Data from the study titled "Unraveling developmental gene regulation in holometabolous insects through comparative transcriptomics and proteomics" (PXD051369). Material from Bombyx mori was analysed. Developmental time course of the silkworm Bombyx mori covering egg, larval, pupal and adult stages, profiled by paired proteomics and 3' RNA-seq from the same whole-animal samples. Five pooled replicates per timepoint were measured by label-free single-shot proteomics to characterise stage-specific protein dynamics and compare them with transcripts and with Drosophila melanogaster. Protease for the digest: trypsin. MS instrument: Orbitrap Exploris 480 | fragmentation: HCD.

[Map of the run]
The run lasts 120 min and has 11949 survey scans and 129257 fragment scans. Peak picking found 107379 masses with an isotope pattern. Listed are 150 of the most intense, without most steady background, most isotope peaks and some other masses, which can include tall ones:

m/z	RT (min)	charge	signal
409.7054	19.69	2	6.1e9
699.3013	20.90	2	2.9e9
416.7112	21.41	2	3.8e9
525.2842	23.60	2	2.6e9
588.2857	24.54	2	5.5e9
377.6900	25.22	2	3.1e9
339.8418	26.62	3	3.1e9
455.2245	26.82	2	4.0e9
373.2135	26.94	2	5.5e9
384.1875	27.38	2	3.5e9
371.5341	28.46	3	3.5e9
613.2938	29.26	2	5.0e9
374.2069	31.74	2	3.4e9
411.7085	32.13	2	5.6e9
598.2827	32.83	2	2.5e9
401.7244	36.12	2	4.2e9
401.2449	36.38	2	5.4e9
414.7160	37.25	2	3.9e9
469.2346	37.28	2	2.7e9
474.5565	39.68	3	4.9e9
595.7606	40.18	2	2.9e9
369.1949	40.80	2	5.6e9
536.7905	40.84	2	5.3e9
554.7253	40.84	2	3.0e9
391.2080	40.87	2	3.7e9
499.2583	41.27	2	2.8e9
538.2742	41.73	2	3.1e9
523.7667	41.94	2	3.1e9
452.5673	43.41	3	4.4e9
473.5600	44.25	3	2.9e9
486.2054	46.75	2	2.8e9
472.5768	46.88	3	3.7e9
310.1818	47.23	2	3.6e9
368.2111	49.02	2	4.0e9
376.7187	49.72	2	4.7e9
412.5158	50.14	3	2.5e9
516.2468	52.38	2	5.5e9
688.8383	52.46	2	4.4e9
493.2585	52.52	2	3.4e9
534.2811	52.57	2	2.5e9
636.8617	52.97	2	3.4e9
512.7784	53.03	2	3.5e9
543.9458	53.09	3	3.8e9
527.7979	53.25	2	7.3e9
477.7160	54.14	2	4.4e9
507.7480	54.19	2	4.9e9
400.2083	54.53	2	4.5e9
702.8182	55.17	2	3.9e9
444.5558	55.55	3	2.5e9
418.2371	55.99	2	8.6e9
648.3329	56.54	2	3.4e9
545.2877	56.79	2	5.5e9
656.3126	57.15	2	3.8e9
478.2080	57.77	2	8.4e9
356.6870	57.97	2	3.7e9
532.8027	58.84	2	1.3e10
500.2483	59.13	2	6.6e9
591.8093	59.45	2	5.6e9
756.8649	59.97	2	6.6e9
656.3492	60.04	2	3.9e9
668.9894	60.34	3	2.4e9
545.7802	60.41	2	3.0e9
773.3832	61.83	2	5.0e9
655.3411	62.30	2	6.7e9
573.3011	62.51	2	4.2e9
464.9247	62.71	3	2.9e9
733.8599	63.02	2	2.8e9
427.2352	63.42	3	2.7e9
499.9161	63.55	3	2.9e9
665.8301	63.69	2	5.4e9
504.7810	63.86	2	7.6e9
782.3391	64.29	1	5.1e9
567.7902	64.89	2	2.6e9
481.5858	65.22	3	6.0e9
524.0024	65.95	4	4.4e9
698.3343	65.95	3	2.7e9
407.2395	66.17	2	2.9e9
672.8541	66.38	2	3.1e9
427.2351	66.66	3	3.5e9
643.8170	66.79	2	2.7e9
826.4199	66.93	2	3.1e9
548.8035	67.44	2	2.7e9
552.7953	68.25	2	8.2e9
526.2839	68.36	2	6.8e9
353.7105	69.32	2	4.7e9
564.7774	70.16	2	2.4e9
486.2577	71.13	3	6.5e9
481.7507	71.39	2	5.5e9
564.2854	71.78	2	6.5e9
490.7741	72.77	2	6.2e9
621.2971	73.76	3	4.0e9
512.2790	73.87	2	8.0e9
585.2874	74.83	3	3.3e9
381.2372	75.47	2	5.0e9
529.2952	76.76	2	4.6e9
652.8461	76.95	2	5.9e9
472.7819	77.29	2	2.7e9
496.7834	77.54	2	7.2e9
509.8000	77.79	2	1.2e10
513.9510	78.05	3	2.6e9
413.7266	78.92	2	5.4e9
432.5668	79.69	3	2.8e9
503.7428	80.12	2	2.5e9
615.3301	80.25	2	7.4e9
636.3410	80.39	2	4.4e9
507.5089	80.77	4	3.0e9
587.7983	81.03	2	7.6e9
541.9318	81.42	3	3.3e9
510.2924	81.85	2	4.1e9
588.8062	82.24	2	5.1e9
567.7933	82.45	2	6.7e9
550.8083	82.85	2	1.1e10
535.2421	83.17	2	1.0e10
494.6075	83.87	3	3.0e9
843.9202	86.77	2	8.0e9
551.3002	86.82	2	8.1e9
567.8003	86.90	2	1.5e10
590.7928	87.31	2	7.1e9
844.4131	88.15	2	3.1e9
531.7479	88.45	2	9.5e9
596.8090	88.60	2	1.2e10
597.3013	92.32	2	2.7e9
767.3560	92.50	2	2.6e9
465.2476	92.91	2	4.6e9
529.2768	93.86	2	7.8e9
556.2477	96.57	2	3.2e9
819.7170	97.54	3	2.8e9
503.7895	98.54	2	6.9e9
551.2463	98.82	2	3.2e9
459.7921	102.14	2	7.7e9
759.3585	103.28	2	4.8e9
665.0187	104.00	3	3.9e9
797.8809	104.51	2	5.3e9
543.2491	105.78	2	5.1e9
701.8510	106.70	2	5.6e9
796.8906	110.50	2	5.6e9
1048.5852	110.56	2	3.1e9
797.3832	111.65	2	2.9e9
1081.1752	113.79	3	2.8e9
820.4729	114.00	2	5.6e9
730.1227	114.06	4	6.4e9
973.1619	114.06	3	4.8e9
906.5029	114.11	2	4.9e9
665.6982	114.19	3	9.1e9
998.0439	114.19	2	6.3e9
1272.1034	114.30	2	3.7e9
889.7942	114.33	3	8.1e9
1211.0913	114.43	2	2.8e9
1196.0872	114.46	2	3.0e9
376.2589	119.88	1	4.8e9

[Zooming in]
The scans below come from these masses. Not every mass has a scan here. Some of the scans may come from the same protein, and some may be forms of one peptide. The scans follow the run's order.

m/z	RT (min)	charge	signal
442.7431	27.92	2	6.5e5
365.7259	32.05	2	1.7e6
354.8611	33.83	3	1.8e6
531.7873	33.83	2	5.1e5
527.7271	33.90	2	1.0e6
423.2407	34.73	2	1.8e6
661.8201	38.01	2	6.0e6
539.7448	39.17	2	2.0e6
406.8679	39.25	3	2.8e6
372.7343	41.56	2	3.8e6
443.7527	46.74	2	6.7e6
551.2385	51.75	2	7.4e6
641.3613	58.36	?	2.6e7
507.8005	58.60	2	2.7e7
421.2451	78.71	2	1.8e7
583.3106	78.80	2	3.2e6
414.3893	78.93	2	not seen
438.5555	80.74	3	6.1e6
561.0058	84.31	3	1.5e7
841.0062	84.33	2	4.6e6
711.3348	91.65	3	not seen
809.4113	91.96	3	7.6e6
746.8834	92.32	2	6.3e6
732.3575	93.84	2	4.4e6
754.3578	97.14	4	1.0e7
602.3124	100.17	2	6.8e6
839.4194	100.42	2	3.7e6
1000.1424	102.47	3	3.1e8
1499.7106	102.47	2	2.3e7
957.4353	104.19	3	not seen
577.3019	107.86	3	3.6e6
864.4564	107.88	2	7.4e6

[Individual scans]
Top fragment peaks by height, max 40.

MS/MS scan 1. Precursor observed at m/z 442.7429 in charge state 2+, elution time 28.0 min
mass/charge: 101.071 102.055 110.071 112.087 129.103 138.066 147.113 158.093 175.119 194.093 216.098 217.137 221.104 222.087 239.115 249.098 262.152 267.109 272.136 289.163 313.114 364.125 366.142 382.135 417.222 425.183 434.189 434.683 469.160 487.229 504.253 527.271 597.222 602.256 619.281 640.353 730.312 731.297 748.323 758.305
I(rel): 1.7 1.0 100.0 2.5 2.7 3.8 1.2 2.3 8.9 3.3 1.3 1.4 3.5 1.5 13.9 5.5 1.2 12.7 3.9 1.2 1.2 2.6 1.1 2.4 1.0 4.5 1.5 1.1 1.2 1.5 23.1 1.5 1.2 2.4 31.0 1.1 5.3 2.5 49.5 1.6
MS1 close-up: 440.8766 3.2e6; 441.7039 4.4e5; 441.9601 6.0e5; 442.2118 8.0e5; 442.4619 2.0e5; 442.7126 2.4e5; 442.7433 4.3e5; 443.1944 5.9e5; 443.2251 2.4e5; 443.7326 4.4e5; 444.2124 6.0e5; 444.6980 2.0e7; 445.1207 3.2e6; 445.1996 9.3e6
Proposed sequence: MLIHQSR (0.95)
Source protein: K Homology domain-containing protein (A0A8R1WLN7)
Identified fragments:
110.071 immonium H
175.119 y1
112.087 immonium R-NH3
158.093 y1-NH3
101.071 immonium Q
527.271 y4
217.137 a2
262.152 y2
640.353 y5

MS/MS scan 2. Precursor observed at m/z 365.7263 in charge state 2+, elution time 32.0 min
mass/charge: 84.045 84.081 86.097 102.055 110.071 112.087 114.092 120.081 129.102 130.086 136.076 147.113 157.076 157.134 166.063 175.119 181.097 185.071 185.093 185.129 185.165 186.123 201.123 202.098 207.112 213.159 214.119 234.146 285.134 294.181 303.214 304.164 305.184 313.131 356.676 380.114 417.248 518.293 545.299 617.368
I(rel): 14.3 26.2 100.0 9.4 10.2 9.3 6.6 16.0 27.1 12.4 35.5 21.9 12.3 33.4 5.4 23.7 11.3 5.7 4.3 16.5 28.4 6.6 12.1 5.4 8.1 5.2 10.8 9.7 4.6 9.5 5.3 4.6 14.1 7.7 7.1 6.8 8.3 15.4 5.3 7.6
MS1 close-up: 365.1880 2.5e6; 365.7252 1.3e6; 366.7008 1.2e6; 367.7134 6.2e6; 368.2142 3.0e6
Proposed sequence: LVNVASK (0.85); other (0.15)
Source protein: Phosphoribosylformylglycinamidine synthase (A0A8R1WNH8)
Identified fragments:
86.097 immonium L/I
185.165 a2
129.102 y1-H2O
84.081 immonium K-NH3
147.113 y1
518.293 y5
305.184 y3
130.086 y1-NH3
234.146 y2
617.368 y6
213.159 b2

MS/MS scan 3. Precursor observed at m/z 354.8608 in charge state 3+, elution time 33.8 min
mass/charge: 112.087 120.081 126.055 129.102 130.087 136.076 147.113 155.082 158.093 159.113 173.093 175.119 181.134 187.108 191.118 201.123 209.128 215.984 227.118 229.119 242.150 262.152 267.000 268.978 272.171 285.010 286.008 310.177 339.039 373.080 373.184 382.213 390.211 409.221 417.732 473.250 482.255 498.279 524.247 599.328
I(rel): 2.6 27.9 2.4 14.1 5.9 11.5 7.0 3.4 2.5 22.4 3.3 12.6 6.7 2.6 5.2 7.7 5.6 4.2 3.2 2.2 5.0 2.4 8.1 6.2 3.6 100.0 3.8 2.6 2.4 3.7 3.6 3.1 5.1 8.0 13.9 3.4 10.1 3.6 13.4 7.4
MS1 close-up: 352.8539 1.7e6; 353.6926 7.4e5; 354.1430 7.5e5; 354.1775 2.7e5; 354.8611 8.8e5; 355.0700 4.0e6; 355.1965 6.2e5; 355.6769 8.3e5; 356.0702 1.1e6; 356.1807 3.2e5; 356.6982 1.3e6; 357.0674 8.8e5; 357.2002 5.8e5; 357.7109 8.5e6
Proposed sequence: VEAFTSRPR (0.99)
Source protein: Phospholipid/glycerol acyltransferase domain-containing protein (A0A8R1WKN9)
Identified fragments:
120.081 immonium F
417.732 y7++
175.119 y1
482.255 y8++
409.221 y7-NH3++
201.123 a2
599.328 y5-NH3
498.279 y4-NH3
272.171 y2
473.250 y8-H2O++
382.213 y6++
112.087 immonium R-NH3
158.093 y1-NH3
229.119 b2

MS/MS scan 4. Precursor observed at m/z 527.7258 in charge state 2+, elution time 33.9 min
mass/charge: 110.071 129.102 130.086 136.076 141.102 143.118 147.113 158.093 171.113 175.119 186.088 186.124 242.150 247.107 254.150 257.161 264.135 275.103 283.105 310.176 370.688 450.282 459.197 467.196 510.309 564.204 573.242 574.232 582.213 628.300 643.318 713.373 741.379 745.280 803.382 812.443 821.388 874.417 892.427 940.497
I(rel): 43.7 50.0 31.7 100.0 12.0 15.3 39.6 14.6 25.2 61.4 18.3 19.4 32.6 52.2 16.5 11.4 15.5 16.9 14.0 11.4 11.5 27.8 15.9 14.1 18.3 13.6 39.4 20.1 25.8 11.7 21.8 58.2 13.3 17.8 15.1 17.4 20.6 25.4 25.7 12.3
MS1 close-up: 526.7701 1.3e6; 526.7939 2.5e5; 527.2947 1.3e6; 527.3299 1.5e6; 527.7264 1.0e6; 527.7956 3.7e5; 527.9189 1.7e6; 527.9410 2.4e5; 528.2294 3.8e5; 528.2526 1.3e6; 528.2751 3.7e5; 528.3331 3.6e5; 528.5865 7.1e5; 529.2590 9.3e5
Proposed sequence: (+42.01)-ADHSEYYK (0.90)
Source protein: TsaA-like domain-containing protein (A0A8R1WLR7)
Identified fragments:
136.076 immonium Y
129.102 y1-H2O
110.071 immonium H
147.113 y1
130.086 y1-NH3
582.213 b5
745.280 b6
564.204 b5-H2O
310.176 y2

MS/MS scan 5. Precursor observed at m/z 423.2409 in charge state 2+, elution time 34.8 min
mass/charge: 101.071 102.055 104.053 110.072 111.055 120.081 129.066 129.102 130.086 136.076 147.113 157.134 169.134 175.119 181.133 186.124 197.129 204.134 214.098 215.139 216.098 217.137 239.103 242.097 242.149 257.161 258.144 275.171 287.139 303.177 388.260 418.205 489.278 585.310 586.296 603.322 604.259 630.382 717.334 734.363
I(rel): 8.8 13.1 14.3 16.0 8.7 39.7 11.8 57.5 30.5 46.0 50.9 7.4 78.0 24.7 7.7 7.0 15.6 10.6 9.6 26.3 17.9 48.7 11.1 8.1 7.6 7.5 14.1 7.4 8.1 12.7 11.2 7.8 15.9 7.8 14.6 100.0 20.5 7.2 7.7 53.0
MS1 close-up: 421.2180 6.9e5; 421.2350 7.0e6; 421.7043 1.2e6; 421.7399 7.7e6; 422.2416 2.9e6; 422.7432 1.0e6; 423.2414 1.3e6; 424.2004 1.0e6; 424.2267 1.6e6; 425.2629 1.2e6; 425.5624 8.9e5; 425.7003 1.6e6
Proposed sequence: TNEILQK (0.95)
Source protein: Phosphoribosylformylglycinamidine synthase (A0A8R1WNH8)
Identified fragments:
129.102 y1-H2O
147.113 y1
130.086 y1-NH3
216.098 b2
258.144 y2-NH3
102.055 immonium E
388.260 y3
101.071 immonium Q
257.161 y2-H2O
275.171 y2
630.382 y5

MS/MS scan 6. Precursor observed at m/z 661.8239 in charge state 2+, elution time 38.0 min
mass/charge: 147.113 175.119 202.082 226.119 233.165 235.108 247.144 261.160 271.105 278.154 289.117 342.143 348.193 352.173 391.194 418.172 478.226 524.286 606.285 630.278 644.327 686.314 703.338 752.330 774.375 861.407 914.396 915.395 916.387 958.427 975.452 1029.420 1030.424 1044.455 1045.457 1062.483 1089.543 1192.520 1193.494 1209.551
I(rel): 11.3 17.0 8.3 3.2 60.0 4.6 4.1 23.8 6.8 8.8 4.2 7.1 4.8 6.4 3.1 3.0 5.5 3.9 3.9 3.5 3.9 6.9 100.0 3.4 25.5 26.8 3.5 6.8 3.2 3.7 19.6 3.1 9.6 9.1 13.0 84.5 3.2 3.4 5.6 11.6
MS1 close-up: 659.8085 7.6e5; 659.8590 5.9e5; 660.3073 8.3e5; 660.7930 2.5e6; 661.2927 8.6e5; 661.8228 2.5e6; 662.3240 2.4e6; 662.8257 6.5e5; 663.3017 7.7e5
Proposed sequence: IFSNSAPQSSER (0.99)
Source protein: K Homology domain-containing protein (A0A8R1WLN7)
Identified fragments:
703.338 y6
1062.483 y10
233.165 a2
861.407 y8
774.375 y7
261.160 b2
975.452 y9
175.119 y1
1045.457 y10-NH3
1209.551 y11
202.082 internal SN
686.314 y6-NH3
271.105 internal SNS-H2O
352.173 y6++
478.226 y4
348.193 b3
235.108 internal FS
289.117 internal SNS
606.285 y5
958.427 y9-NH3
1192.520 y11-NH3
226.119 internal PQ
391.194 y3

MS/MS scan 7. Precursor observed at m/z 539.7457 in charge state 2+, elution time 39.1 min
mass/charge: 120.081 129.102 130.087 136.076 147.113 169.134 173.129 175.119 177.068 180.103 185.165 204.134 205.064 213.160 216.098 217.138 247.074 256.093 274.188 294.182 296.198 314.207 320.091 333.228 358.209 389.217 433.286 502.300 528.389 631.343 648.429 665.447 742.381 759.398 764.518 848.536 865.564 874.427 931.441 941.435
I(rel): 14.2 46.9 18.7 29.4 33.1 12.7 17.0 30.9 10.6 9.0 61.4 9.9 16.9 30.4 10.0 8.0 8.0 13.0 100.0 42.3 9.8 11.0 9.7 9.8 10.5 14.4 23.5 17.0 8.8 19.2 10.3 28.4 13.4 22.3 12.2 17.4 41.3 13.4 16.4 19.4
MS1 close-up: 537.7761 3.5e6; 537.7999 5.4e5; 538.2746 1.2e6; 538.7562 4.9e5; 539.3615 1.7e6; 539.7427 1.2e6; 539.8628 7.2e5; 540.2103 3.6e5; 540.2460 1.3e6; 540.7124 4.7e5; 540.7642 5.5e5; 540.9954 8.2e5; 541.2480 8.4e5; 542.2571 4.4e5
Proposed sequence: M(+15.99)GDQELDVR (0.99)
Source protein: K Homology domain-containing protein (A0A8R1WLN7)
Identified fragments:
274.188 y2
175.119 y1
759.398 y6
631.343 y5
502.300 y4
205.064 b2
931.441 y8
389.217 y3
742.381 y6-NH3
874.427 y7
256.093 b3-CH4SO
177.068 a2
320.091 b3

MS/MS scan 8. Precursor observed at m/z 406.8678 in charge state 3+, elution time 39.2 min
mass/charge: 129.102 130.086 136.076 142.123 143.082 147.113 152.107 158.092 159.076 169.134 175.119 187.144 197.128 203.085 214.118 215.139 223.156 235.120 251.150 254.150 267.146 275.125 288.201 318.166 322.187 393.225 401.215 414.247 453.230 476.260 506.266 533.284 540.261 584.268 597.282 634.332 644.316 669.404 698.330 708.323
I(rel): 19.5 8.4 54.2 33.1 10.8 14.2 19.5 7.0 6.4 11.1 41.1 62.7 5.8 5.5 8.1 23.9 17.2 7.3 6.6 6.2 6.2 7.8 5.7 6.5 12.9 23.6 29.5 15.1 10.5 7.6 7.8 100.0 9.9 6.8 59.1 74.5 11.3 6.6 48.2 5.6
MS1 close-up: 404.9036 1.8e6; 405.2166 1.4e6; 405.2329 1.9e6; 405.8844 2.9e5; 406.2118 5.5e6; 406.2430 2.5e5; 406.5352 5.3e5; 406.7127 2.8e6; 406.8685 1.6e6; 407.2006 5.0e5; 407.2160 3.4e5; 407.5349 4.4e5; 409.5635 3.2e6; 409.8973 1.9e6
Proposed sequence: HIAMMPHPER (0.99)
Source protein: Phosphoribosylformylglycinamidine synthase (A0A8R1WNH8)
Identified fragments:
175.119 y1
401.215 y3
223.156 a2
322.187 b3
453.230 b4
158.092 y1-NH3
584.268 b5
251.150 b2
318.166 y5++

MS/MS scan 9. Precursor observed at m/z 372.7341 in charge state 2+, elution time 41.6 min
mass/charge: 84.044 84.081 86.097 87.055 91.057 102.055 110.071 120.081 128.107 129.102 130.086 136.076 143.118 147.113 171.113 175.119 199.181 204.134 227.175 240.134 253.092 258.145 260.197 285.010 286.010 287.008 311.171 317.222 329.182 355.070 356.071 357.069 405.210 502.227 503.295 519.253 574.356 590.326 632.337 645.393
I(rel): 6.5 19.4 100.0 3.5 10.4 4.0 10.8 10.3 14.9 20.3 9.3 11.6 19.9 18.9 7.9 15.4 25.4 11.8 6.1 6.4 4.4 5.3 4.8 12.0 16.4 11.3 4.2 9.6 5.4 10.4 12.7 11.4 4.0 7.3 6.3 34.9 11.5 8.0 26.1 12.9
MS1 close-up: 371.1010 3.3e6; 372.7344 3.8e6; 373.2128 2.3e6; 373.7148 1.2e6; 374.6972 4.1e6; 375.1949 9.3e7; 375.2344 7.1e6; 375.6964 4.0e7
Proposed sequence: VAGSIIGK (0.99)
Source protein: K Homology domain-containing protein (A0A8R1WLN7)
Identified fragments:
86.097 immonium L/I
129.102 y1-H2O
143.118 a2
84.081 immonium K-NH3
147.113 y1
645.393 y7
204.134 y2
574.356 y6
317.222 y3
130.086 y1-NH3
171.113 b2
240.134 internal GSI-H2O
329.182 internal AGSI
258.145 internal GSI

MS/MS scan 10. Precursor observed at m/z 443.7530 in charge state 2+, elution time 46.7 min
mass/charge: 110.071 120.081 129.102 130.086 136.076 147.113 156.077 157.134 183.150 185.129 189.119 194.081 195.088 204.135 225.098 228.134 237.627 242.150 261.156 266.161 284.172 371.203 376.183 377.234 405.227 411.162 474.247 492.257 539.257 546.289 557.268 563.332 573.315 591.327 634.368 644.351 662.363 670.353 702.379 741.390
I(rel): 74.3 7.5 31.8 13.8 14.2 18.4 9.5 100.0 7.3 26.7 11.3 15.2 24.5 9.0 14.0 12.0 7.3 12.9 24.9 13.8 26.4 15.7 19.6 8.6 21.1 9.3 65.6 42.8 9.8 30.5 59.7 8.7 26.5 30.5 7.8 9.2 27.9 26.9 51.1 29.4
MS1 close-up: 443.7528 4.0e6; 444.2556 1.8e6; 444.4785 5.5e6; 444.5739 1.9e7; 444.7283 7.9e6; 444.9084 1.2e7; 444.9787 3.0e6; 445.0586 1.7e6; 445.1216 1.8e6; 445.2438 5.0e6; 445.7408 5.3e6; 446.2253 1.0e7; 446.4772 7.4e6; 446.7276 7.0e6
Proposed sequence: ALGVAVDGGK (0.99)
Source protein: Phosphoribosylformylglycinamidine synthase (A0A8R1WNH8)
Identified fragments:
157.134 a2
702.379 y8
129.102 y1-H2O
546.289 y6
185.129 b2
261.156 y3
376.183 y4
147.113 y1
130.086 y1-NH3
242.150 b3
228.134 internal GVA
204.135 y2
Further peaks fit a co-eluting peptide: HGPISVAIDASHK (3+, m/z 444.57): b2 195.088, y2 284.172, y3 371.203, b4 405.227, b5 492.257, y5 557.268, b6 591.327, b7 662.363, y6 670.353, y7 741.390

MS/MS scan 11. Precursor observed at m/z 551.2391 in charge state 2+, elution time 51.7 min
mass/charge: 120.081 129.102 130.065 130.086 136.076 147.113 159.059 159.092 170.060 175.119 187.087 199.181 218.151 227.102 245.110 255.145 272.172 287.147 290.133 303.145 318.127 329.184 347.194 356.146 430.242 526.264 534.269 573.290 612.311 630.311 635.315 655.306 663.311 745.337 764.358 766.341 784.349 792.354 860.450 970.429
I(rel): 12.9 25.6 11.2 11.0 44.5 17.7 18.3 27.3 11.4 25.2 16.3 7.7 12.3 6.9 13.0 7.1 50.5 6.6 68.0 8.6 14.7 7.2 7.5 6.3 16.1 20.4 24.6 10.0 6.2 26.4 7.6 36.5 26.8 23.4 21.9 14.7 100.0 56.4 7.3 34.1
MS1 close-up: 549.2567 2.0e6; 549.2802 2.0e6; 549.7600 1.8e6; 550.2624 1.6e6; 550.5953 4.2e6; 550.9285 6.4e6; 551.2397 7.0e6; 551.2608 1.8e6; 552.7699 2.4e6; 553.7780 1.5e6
Proposed sequence: MWEETSYR (0.99)
Source protein: Phosphoribosylformylglycinamidine synthase (A0A8R1WNH8)
Identified fragments:
784.349 y6
290.133 a2
136.076 immonium Y
655.306 y5
970.429 y7
159.092 immonium W
175.119 y1
526.264 y4
318.127 b2
766.341 y6-H2O
Further peaks fit a co-eluting peptide: YRVDEELDGPEEAK (3+, m/z 550.59): y1 147.113, y2 218.151, y3 347.194, b4 534.269, y5 573.290, y6 630.311, b5 663.311, y7 745.337, b6 792.354

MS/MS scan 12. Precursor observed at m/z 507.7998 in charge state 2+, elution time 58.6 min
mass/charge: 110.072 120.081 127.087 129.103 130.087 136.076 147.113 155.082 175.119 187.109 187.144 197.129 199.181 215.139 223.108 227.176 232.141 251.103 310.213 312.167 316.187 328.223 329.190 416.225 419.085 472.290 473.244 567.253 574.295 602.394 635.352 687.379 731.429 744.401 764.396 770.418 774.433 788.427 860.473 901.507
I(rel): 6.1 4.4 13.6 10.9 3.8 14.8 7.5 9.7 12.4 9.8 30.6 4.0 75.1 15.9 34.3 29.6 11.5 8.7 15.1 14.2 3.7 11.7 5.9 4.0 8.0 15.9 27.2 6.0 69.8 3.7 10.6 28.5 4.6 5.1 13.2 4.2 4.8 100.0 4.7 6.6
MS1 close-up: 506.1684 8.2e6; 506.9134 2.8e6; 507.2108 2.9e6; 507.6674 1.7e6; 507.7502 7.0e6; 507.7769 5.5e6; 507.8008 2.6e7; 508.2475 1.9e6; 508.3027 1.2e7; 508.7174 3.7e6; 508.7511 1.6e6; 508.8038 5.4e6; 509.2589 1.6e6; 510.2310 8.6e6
Proposed sequence: IITITGSPGR (0.99)
Source protein: K Homology domain-containing protein (A0A8R1WLN7)
Identified fragments:
788.427 y8
199.181 a2
574.295 y6
187.144 internal IT-CO
227.176 b2
687.379 y7
473.244 y5
215.139 internal IT
310.213 b3-H2O
312.167 y3-NH3
127.087 internal PG-CO
175.119 y1
328.223 b3
232.141 y2
155.082 internal PG
901.507 y9
329.190 y3
770.418 y8-H2O
416.225 y4
197.129 internal IT-H2O
316.187 internal TIT

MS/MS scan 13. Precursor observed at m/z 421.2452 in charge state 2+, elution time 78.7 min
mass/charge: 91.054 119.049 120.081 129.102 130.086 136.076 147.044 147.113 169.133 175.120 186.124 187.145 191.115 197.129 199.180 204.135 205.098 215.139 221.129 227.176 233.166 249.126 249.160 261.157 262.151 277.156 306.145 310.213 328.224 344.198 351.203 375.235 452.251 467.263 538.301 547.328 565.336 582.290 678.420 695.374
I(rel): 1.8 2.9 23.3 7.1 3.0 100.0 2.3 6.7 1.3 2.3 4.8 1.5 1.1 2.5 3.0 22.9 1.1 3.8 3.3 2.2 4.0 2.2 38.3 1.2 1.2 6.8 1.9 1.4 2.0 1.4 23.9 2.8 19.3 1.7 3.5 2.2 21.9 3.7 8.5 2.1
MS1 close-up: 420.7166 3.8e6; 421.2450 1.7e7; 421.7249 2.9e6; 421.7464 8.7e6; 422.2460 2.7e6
Proposed sequence: YLITFGK (0.99)
Source protein: Phosphoribosylformylglycinamidine synthase (A0A8R1WNH8)
Identified fragments:
136.076 immonium Y
249.160 a2
351.203 y3
120.081 immonium F
204.135 y2
565.336 y5
452.251 y4
678.420 y6
129.102 y1-H2O
277.156 b2
147.113 y1
186.124 y2-H2O
215.139 internal IT
221.129 internal TF-CO
130.086 y1-NH3
199.180 internal LI-CO
197.129 internal IT-H2O
547.328 y5-H2O
249.126 internal TF
227.176 internal LI
695.374 b6
328.224 internal LIT
306.145 internal TFG
187.145 internal IT-CO
310.213 internal LIT-H2O
205.098 internal FG

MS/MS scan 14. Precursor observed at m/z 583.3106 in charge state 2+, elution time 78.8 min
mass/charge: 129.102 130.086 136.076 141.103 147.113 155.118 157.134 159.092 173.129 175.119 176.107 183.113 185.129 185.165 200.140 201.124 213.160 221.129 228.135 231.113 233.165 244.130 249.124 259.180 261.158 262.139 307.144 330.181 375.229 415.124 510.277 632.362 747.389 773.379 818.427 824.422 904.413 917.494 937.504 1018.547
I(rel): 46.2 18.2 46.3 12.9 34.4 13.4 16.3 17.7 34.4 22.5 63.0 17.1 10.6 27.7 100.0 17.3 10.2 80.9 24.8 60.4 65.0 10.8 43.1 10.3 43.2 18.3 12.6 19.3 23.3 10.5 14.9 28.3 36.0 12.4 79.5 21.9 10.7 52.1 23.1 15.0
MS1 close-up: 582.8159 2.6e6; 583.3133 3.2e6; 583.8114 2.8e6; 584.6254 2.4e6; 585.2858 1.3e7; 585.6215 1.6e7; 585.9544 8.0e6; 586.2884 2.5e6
Proposed sequence: FTVADGSLLDK (0.99)
Source protein: Phosphoribosylformylglycinamidine synthase (A0A8R1WNH8)
Identified fragments:
221.129 a2
818.427 y8
231.113 b2-H2O
917.494 y9
129.102 y1-H2O
249.124 b2
747.389 y7
173.129 internal TV-CO
147.113 y1
632.362 y6
375.229 y3
330.181 b3-H2O
262.139 y2
130.086 y1-NH3
201.124 internal TV
183.113 internal TV-H2O
1018.547 y10
773.379 b8-H2O
244.130 y2-H2O

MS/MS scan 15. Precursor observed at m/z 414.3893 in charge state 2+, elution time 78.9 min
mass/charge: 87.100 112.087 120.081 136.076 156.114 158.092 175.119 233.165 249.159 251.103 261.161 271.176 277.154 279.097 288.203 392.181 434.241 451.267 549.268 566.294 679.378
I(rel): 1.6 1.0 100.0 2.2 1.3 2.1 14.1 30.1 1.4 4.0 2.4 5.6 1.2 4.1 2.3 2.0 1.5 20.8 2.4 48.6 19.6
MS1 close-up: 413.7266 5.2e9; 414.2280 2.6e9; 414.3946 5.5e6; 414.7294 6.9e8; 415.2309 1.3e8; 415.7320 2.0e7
Proposed sequence: none found

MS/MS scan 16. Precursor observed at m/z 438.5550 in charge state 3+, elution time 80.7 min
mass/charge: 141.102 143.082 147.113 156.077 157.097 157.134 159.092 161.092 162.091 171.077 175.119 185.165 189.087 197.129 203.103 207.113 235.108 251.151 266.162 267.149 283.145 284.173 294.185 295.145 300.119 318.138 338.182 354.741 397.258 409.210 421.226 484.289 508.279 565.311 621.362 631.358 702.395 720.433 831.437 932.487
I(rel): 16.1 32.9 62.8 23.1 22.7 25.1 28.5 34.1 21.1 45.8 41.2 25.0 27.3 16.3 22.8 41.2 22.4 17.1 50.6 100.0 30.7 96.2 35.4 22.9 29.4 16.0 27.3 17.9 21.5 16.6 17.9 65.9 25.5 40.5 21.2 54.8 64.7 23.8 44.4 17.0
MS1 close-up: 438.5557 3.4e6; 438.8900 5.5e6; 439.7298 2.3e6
Proposed sequence: FFSTEAFSLHK (0.99)
Source protein: Phosphoribosylformylglycinamidine synthase (A0A8R1WNH8)
Identified fragments:
267.149 a2
284.173 y2
484.289 y4
702.395 y6
147.113 y1
631.358 y5
266.162 y2-H2O
171.077 internal ST-H2O
831.437 y7
207.113 internal FS-CO
161.092 internal ST-CO
189.087 internal ST
338.182 internal SLH
295.145 b2
235.108 internal FS
397.258 y3
251.151 internal LH
932.487 y8

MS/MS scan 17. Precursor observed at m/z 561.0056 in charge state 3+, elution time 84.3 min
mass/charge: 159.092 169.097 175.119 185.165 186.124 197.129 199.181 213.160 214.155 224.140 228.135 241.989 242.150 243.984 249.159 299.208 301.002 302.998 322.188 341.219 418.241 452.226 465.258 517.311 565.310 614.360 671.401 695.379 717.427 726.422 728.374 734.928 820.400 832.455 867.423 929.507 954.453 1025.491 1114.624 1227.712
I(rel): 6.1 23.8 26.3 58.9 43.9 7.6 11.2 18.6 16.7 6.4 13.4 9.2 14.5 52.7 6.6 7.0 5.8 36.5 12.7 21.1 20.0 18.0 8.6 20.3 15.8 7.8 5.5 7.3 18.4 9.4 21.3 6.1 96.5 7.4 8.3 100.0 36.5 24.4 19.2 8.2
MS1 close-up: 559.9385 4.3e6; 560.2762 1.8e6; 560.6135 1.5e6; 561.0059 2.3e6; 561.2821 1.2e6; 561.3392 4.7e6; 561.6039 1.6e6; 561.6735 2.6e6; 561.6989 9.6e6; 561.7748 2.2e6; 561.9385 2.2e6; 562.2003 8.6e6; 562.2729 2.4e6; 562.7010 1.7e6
Proposed sequence: IVQLIGKPDSIVSGVR (0.99)
Source protein: K Homology domain-containing protein (A0A8R1WLN7)
Identified fragments:
929.507 y9
185.165 a2
186.124 internal GK
175.119 y1
341.219 b3
517.311 y5
418.241 y4
1114.624 y11
213.160 b2
717.427 y7
214.155 internal QL-CO
242.150 internal QL
228.135 internal VQ
726.422 y14-NH3++
465.258 y9++
1227.712 y12
614.360 y12++
832.455 y8
299.208 internal IGK
734.928 y14++

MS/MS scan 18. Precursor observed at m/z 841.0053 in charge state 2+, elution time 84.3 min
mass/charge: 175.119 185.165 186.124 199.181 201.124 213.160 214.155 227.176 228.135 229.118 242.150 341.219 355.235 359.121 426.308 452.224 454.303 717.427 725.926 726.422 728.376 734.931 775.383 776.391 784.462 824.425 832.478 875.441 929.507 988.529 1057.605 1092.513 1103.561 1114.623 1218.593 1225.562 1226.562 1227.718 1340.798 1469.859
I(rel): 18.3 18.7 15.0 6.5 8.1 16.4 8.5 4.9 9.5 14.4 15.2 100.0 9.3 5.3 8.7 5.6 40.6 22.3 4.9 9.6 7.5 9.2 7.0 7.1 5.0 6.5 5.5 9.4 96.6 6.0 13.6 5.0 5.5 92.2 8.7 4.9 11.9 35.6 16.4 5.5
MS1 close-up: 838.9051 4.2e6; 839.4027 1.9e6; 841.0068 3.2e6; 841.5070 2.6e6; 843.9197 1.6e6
Same neutral mass as scan 17, in a different charge state and at about the same time. Shared peaks include that scan's b2, b3, y1, y7, y9, y11, y12 and y14++.
Proposed sequence: IVQLIGKPDSIVSGVR (0.99)
Source protein: K Homology domain-containing protein (A0A8R1WLN7)
Identified fragments:
341.219 b3
929.507 y9
1114.623 y11
454.303 b4
1227.718 y12
717.427 y7
185.165 a2
175.119 y1
1340.798 y13
213.160 b2
242.150 internal QL
186.124 internal GK
1057.605 y10
726.422 y14-NH3++
228.135 internal VQ
355.235 internal QLI
734.931 y14++
426.308 a4
214.155 internal QL-CO
201.124 internal SI
199.181 internal LI-CO
784.462 y15++
227.176 internal LI
725.926 y14-H2O++

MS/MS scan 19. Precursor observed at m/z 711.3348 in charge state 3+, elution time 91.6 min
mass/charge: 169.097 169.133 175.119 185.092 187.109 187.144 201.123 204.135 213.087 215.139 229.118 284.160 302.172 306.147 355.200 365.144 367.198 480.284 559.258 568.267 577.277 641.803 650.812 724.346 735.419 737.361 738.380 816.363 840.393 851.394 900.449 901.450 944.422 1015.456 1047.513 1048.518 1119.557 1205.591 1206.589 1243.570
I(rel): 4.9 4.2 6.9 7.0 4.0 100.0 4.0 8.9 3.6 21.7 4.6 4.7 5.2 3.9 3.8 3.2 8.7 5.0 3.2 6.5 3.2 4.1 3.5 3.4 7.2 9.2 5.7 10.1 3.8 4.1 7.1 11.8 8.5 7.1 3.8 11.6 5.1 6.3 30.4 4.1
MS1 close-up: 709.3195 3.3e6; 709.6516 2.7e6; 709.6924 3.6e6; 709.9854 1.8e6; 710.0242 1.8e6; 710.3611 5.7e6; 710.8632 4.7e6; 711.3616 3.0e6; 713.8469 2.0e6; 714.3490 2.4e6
Proposed sequence: DPTSVELFDLAQSNSEHSR (0.90)
Source protein: Phosphoribosylformylglycinamidine synthase (A0A8R1WNH8)
Identified fragments:
816.363 y7
944.422 y8
1015.456 y9
185.092 a2
175.119 y1
1243.570 y11
213.087 b2
Further peaks fit a co-eluting peptide: TISAFYEQLYGK (2+, m/z 710.36): y2 204.135, b2 215.139, b3 302.172, y3 367.198, y4 480.284, y7 900.449, y8 1047.513, y10 1205.591

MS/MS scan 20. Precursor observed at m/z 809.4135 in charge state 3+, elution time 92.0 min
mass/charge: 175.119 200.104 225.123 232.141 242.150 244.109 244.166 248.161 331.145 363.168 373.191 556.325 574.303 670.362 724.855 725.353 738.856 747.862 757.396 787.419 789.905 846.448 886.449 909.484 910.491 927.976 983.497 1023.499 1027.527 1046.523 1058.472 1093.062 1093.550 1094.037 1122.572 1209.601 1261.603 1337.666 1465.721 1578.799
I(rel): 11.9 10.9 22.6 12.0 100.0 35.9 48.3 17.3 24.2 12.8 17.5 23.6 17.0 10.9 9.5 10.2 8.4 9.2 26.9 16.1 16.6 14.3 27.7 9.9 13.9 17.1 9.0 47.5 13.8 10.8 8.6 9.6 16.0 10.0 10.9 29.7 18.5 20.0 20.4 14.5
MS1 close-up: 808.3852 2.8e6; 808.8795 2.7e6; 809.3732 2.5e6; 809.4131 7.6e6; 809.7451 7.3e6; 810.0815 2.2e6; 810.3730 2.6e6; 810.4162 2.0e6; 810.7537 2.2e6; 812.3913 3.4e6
Proposed sequence: IQMAQYLLQQSVHESNPNLGR (0.99)
Source protein: K Homology domain-containing protein (A0A8R1WLN7)
Identified fragments:
242.150 b2
1023.499 y9
1209.601 y11
886.449 y8
757.396 y7
331.145 internal QMA
556.325 y5
225.123 b2-NH3
1465.721 y13
1337.666 y12
373.191 b3
927.976 y16++
789.905 y14++
1578.799 y14
846.448 y15++
1027.527 y18++
363.168 internal AQY
232.141 y2
175.119 y1
670.362 y6
1122.572 y10
200.104 internal AQ
725.353 y13-NH3++ 13C
724.855 y13-NH3++
983.497 y17-NH3++

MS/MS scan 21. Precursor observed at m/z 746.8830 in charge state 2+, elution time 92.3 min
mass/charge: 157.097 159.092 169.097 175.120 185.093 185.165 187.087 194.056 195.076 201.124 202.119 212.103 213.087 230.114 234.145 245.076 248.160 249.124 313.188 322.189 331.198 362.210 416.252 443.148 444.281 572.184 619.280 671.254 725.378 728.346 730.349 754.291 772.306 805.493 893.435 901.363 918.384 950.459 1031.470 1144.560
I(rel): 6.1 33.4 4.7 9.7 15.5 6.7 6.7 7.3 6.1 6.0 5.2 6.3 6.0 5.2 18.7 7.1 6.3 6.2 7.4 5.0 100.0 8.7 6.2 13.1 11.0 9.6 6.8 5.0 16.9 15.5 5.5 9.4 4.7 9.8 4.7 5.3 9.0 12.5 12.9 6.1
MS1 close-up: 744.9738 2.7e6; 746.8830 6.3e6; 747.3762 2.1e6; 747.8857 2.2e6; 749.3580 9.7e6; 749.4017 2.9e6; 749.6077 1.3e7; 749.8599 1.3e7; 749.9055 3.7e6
Proposed sequence: QTDDEVTFLIPSK (0.90)
Source protein: K Homology domain-containing protein (A0A8R1WLN7)
Identified fragments:
331.198 y3
234.145 y2
185.093 internal PS
1031.470 b9-H2O
444.281 y4
572.184 b5-NH3
918.384 b8-H2O
362.210 internal TFL
313.188 y3-H2O
245.076 internal DE
212.103 b2-H2O
249.124 internal TF
1144.560 b10-H2O
157.097 internal PS-CO
201.124 internal VT
213.087 b2-NH3
230.114 b2
202.119 a2
671.254 b6-NH3
772.306 b7-NH3

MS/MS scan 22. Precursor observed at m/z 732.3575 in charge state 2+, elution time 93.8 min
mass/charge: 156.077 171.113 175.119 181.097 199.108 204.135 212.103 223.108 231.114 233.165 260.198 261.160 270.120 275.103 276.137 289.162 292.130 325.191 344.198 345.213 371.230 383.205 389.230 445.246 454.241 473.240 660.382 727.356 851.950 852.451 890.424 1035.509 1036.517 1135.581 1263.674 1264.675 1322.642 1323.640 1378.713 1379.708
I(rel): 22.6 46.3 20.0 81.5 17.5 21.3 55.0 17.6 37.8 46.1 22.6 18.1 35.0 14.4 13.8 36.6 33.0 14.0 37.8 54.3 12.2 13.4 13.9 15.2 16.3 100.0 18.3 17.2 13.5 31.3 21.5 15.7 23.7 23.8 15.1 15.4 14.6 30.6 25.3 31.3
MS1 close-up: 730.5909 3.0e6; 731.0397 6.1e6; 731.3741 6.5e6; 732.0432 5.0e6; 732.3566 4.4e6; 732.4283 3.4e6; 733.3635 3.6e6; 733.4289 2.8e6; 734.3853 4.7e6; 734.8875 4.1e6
Proposed sequence: LFQNAYSWAINH (0.99)
Source protein: Phosphoribosylformylglycinamidine synthase (A0A8R1WNH8)
Identified fragments:
233.165 a2
270.120 y2
156.077 y1
890.424 y7
261.160 b2
727.356 y6
454.241 y4
383.205 y3

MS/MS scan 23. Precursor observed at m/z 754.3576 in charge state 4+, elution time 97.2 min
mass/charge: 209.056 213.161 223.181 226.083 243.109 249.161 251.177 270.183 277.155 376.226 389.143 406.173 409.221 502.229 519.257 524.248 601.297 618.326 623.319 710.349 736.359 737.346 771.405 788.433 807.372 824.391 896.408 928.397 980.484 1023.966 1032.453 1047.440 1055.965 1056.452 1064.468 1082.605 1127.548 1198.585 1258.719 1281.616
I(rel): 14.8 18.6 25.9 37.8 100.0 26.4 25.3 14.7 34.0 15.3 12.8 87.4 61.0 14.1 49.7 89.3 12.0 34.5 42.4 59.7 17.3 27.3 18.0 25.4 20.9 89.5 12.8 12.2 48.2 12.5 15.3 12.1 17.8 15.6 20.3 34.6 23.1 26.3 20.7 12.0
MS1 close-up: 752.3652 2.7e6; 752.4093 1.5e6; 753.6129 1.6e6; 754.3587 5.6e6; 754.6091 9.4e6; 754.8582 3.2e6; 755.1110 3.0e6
Proposed sequence: NQYLVLGVGTNSNGDHM(+15.99)AFGVNSVDSFR (0.65); NQYLVLGVGTNSNGDH(+15.99)MAFGVNSVDSFR (0.10); other (0.25)
Same sequence; the site is what is uncertain.
Identified fragments (best match):
243.109 b2
824.391 y7
524.248 y4
406.173 b3
409.221 y3
710.349 y6
519.257 b4
980.484 y9
623.319 y5
226.083 b2-NH3
618.326 b5
277.155 internal YL
249.161 internal YL-CO
1198.585 y11
788.433 b7
1127.548 y10
807.372 y7-NH3
1064.468 y20++
213.161 internal LV
771.405 b7-NH3
376.226 internal YLV
270.183 internal VLG
502.229 b4-NH3
389.143 b3-NH3
601.297 b5-NH3

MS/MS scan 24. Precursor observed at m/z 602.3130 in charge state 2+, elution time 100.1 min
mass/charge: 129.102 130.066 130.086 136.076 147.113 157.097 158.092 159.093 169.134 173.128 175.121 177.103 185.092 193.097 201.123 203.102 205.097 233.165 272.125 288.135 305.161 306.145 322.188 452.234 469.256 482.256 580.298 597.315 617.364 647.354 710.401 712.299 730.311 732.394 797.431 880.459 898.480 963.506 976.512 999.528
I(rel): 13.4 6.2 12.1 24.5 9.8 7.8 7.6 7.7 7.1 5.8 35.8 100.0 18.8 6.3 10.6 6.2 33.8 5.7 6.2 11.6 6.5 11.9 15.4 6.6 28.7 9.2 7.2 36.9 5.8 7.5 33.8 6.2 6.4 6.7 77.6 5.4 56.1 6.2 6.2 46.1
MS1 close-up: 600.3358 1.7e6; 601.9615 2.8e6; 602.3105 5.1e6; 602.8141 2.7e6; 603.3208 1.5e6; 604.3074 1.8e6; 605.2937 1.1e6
Proposed sequence: GFTTSLQFFR (0.99)
Source protein: Phospholipid/glycerol acyltransferase domain-containing protein (A0A8R1WKN9)
Identified fragments:
177.103 a2
797.431 y6
898.480 y7
999.528 y8
597.315 y4
175.121 y1
205.097 b2
710.401 y5
469.256 y3
185.092 internal TT-H2O
322.188 y2
306.145 b3
288.135 b3-H2O
201.123 internal SL
158.092 y1-NH3
452.234 y3-NH3
305.161 y2-NH3
203.102 internal TT
173.128 internal SL-CO

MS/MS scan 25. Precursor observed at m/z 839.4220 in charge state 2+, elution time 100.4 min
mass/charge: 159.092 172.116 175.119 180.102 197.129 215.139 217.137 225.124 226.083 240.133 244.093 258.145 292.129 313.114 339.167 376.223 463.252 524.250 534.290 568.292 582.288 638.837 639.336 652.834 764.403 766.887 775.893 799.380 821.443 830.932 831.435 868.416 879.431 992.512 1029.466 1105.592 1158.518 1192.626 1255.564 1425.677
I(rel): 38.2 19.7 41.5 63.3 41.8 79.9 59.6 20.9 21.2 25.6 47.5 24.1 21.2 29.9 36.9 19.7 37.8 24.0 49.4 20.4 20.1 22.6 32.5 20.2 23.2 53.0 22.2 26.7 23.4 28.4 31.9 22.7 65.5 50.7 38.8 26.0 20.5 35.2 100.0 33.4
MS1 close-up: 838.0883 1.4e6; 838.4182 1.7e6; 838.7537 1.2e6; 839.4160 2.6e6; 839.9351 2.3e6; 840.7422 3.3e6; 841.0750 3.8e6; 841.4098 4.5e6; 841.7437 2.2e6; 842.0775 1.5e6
Proposed sequence: EINESLIDMVASTQK (0.99)
Source protein: Phosphoribosylformylglycinamidine synthase (A0A8R1WNH8)
Identified fragments:
215.139 a2
879.431 y8
992.512 y9
534.290 y5
463.252 y4
339.167 b3-H2O
1192.626 y11
1105.592 y10
258.145 y2-NH3
764.403 y7
225.124 b2-H2O
652.834 y12-NH3++
376.223 y3

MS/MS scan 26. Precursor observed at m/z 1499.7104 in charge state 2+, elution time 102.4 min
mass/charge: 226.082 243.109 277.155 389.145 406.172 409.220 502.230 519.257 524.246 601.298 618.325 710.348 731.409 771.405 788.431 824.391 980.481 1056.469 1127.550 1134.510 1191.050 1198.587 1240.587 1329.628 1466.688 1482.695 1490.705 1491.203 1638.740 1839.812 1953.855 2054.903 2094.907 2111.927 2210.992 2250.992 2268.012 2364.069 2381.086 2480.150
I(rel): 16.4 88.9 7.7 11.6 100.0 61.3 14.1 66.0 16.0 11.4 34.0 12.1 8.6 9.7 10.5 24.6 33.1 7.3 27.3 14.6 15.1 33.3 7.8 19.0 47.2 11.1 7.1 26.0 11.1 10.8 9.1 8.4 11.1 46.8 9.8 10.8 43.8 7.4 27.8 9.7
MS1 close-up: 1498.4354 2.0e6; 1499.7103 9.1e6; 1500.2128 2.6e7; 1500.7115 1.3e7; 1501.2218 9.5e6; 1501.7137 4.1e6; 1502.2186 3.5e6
Proposed sequence: NQYLVLGVGTNSNGDHMAFGVNSVDSFR (0.75); other (0.25)
Identified fragments:
406.172 b3
243.109 b2
519.257 b4
409.220 y3
1466.688 y13
2111.927 y20
2268.012 y22
618.325 b5
1198.587 y11
980.481 y9
2381.086 y23
1127.550 y10
1491.203 precursor-NH3++
824.391 y7
1329.628 y12
226.082 b2-NH3
524.246 y4
1191.050 y23++
1134.510 y22++
502.230 b4-NH3
710.348 y6
389.145 b3-NH3
601.298 b5-NH3
1638.740 y15
2094.907 y20-NH3
2250.992 y22-NH3
1839.812 y17
788.431 b7
2210.992 y21
771.405 b7-NH3
2480.150 y24
1953.855 y18
731.409 b6
2054.903 y19
1240.587 y24++
277.155 internal YL
2364.069 y23-NH3
1056.469 y20++
1490.705 precursor-H2O++

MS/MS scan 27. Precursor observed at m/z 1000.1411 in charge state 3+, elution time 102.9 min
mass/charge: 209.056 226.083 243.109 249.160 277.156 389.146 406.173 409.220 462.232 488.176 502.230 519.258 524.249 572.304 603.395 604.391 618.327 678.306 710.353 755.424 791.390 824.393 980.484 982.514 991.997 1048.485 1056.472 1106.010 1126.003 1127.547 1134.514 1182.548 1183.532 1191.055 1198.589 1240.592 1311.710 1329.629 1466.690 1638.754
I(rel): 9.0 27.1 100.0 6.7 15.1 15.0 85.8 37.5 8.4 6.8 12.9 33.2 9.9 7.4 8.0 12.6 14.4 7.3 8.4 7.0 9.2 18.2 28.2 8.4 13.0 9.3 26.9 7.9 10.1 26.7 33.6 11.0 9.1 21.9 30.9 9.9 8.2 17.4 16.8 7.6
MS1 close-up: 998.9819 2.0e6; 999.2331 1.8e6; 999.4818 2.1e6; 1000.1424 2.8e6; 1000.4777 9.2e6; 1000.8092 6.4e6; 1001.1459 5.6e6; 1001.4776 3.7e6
Proposed sequence: NQYLVLGVGTNSNGDHMAFGVNSVDSFR (0.75); other (0.25)
Identified fragments:
243.109 b2
406.173 b3
409.220 y3
1134.514 y22++
519.258 b4
1198.589 y11
980.484 y9
226.083 b2-NH3
1056.472 y20++
1127.547 y10
1191.055 y23++
824.393 y7
1329.629 y12
1466.690 y13
277.156 internal YL
389.146 b3-NH3
618.327 b5
502.230 b4-NH3
1182.548 y23-NH3++
1126.003 y22-NH3++
1240.592 y24++
524.249 y4
462.232 y8++
710.353 y6
1106.010 y21++
249.160 internal YL-CO

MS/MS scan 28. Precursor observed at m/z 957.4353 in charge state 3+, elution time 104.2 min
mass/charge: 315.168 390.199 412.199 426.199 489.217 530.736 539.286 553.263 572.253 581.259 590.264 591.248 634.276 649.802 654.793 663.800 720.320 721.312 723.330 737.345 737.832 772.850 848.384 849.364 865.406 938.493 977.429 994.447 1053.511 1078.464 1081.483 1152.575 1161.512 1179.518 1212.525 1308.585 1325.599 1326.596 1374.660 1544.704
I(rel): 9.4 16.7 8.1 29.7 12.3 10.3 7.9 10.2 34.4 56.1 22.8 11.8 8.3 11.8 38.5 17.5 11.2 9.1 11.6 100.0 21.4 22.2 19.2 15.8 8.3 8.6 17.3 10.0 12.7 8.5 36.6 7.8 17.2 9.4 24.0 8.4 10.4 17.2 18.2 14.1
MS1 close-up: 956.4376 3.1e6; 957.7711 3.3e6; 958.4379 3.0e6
Proposed sequence: not identified

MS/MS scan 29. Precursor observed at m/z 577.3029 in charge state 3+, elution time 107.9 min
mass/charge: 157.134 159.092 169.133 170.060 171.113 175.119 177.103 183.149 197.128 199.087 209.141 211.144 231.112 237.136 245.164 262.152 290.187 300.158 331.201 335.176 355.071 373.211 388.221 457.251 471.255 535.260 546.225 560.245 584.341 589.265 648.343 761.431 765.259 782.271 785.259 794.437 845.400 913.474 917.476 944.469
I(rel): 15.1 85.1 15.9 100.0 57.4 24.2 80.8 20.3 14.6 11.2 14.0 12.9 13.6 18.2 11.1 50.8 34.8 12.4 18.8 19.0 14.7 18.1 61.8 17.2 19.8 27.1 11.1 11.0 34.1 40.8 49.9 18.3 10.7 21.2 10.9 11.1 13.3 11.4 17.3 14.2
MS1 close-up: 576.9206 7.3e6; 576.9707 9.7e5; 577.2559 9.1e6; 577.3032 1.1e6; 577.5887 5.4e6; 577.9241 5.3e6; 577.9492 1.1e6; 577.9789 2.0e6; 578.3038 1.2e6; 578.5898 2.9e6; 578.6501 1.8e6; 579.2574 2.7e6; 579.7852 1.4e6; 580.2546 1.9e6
Proposed sequence: FGEPVISGFVQSYGLK at M+2 (0.45); other (0.55)
Source protein: Phosphoribosylformylglycinamidine synthase (A0A8R1WNH8), if the peptide is right
Identified fragments:
177.103 a2
471.255 y8++
794.437 y7

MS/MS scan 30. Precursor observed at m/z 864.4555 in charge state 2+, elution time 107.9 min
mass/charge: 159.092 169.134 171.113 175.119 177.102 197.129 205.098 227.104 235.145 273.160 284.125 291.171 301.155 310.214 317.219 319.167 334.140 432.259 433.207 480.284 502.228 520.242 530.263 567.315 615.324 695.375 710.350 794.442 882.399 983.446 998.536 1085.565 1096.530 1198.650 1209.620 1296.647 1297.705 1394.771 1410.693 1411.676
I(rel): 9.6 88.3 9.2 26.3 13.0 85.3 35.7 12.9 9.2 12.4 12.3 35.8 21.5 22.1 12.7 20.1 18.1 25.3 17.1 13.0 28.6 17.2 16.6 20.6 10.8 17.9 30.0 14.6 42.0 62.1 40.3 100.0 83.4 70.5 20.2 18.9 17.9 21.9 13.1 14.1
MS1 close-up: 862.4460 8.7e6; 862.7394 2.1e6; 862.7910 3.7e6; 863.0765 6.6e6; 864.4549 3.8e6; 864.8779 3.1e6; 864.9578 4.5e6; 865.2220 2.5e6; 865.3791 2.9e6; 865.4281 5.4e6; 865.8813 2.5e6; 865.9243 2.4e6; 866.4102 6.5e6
Proposed sequence: FGEPVISGFVQSYGLK (0.99)
Source protein: Phosphoribosylformylglycinamidine synthase (A0A8R1WNH8)
Identified fragments:
1085.565 y10
1198.650 y11
998.536 y9
205.098 b2
310.214 internal PVI
1394.771 y13
567.315 y5
334.140 b3
695.375 y6
530.263 b5
794.442 y7
480.284 y4
177.102 a2
317.219 y3
284.125 internal GEP

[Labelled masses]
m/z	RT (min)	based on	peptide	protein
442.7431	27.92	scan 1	MLIHQSR	K Homology domain-containing protein (A0A8R1WLN7)
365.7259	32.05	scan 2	LVNVASK	Phosphoribosylformylglycinamidine synthase (A0A8R1WNH8)
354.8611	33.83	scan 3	VEAFTSRPR	Phospholipid/glycerol acyltransferase domain-containing protein (A0A8R1WKN9)
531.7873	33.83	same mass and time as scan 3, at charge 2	VEAFTSRPR	Phospholipid/glycerol acyltransferase domain-containing protein (A0A8R1WKN9)
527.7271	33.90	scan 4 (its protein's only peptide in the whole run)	(+42.01)-ADHSEYYK	TsaA-like domain-containing protein (A0A8R1WLR7) (rests on one peptide)
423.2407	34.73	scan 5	TNEILQK	Phosphoribosylformylglycinamidine synthase (A0A8R1WNH8)
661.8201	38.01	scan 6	IFSNSAPQSSER	K Homology domain-containing protein (A0A8R1WLN7)
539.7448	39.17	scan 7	M(+15.99)GDQELDVR	K Homology domain-containing protein (A0A8R1WLN7)
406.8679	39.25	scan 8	HIAMMPHPER	Phosphoribosylformylglycinamidine synthase (A0A8R1WNH8)
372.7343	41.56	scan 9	VAGSIIGK	K Homology domain-containing protein (A0A8R1WLN7)
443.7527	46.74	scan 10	ALGVAVDGGK	Phosphoribosylformylglycinamidine synthase (A0A8R1WNH8)
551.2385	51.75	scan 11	MWEETSYR	Phosphoribosylformylglycinamidine synthase (A0A8R1WNH8)
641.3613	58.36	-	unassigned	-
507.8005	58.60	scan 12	IITITGSPGR	K Homology domain-containing protein (A0A8R1WLN7)
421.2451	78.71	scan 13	YLITFGK	Phosphoribosylformylglycinamidine synthase (A0A8R1WNH8)
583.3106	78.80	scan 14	FTVADGSLLDK	Phosphoribosylformylglycinamidine synthase (A0A8R1WNH8)
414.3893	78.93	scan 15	unassigned	-
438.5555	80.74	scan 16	FFSTEAFSLHK	Phosphoribosylformylglycinamidine synthase (A0A8R1WNH8)
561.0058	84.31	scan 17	IVQLIGKPDSIVSGVR	K Homology domain-containing protein (A0A8R1WLN7)
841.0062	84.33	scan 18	IVQLIGKPDSIVSGVR	K Homology domain-containing protein (A0A8R1WLN7)
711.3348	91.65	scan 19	DPTSVELFDLAQSNSEHSR	Phosphoribosylformylglycinamidine synthase (A0A8R1WNH8)
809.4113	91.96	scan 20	IQMAQYLLQQSVHESNPNLGR	K Homology domain-containing protein (A0A8R1WLN7)
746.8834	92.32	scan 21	QTDDEVTFLIPSK	K Homology domain-containing protein (A0A8R1WLN7)
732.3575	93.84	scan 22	LFQNAYSWAINH	Phosphoribosylformylglycinamidine synthase (A0A8R1WNH8)
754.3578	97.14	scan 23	NQYLVLGVGTNSNGDHM(+15.99)AFGVNSVDSFR (uncertain)	-
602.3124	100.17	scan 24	GFTTSLQFFR	Phospholipid/glycerol acyltransferase domain-containing protein (A0A8R1WKN9)
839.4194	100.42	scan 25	EINESLIDMVASTQK	Phosphoribosylformylglycinamidine synthase (A0A8R1WNH8)
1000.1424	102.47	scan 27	NQYLVLGVGTNSNGDHMAFGVNSVDSFR (uncertain)	-
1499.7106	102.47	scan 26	NQYLVLGVGTNSNGDHMAFGVNSVDSFR (uncertain)	-
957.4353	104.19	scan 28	unassigned	-
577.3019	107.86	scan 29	FGEPVISGFVQSYGLK at M+2 (only a guess)	Phosphoribosylformylglycinamidine synthase (A0A8R1WNH8), if the peptide is right
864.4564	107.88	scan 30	FGEPVISGFVQSYGLK	Phosphoribosylformylglycinamidine synthase (A0A8R1WNH8)

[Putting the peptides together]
- Scans 1, 6, 7, 9, 12, 17, 18, 20 and 21: 8 peptides of K Homology domain-containing protein (A0A8R1WLN7). These scans cover residues 18-38, 98-113, 138-165 and 354-384 of its 387 residues.
- Scans 2, 5, 8, 10, 11, 13, 14, 16, 19, 22, 25 and 30: 12 peptides of Phosphoribosylformylglycinamidine synthase (A0A8R1WNH8). These scans cover residues 6-23, 125-131, 220-238, 252-266, 403-418, 680-686, 803-812, 1018-1025, 1237-1247, 1290-1299 and 1329-1340 of its 1340 residues. Scan 29 may belong here too.
- Scans 3 and 24: 2 peptides of Phospholipid/glycerol acyltransferase domain-containing protein (A0A8R1WKN9). These scans cover residues 212-221 and 307-315 of its 383 residues.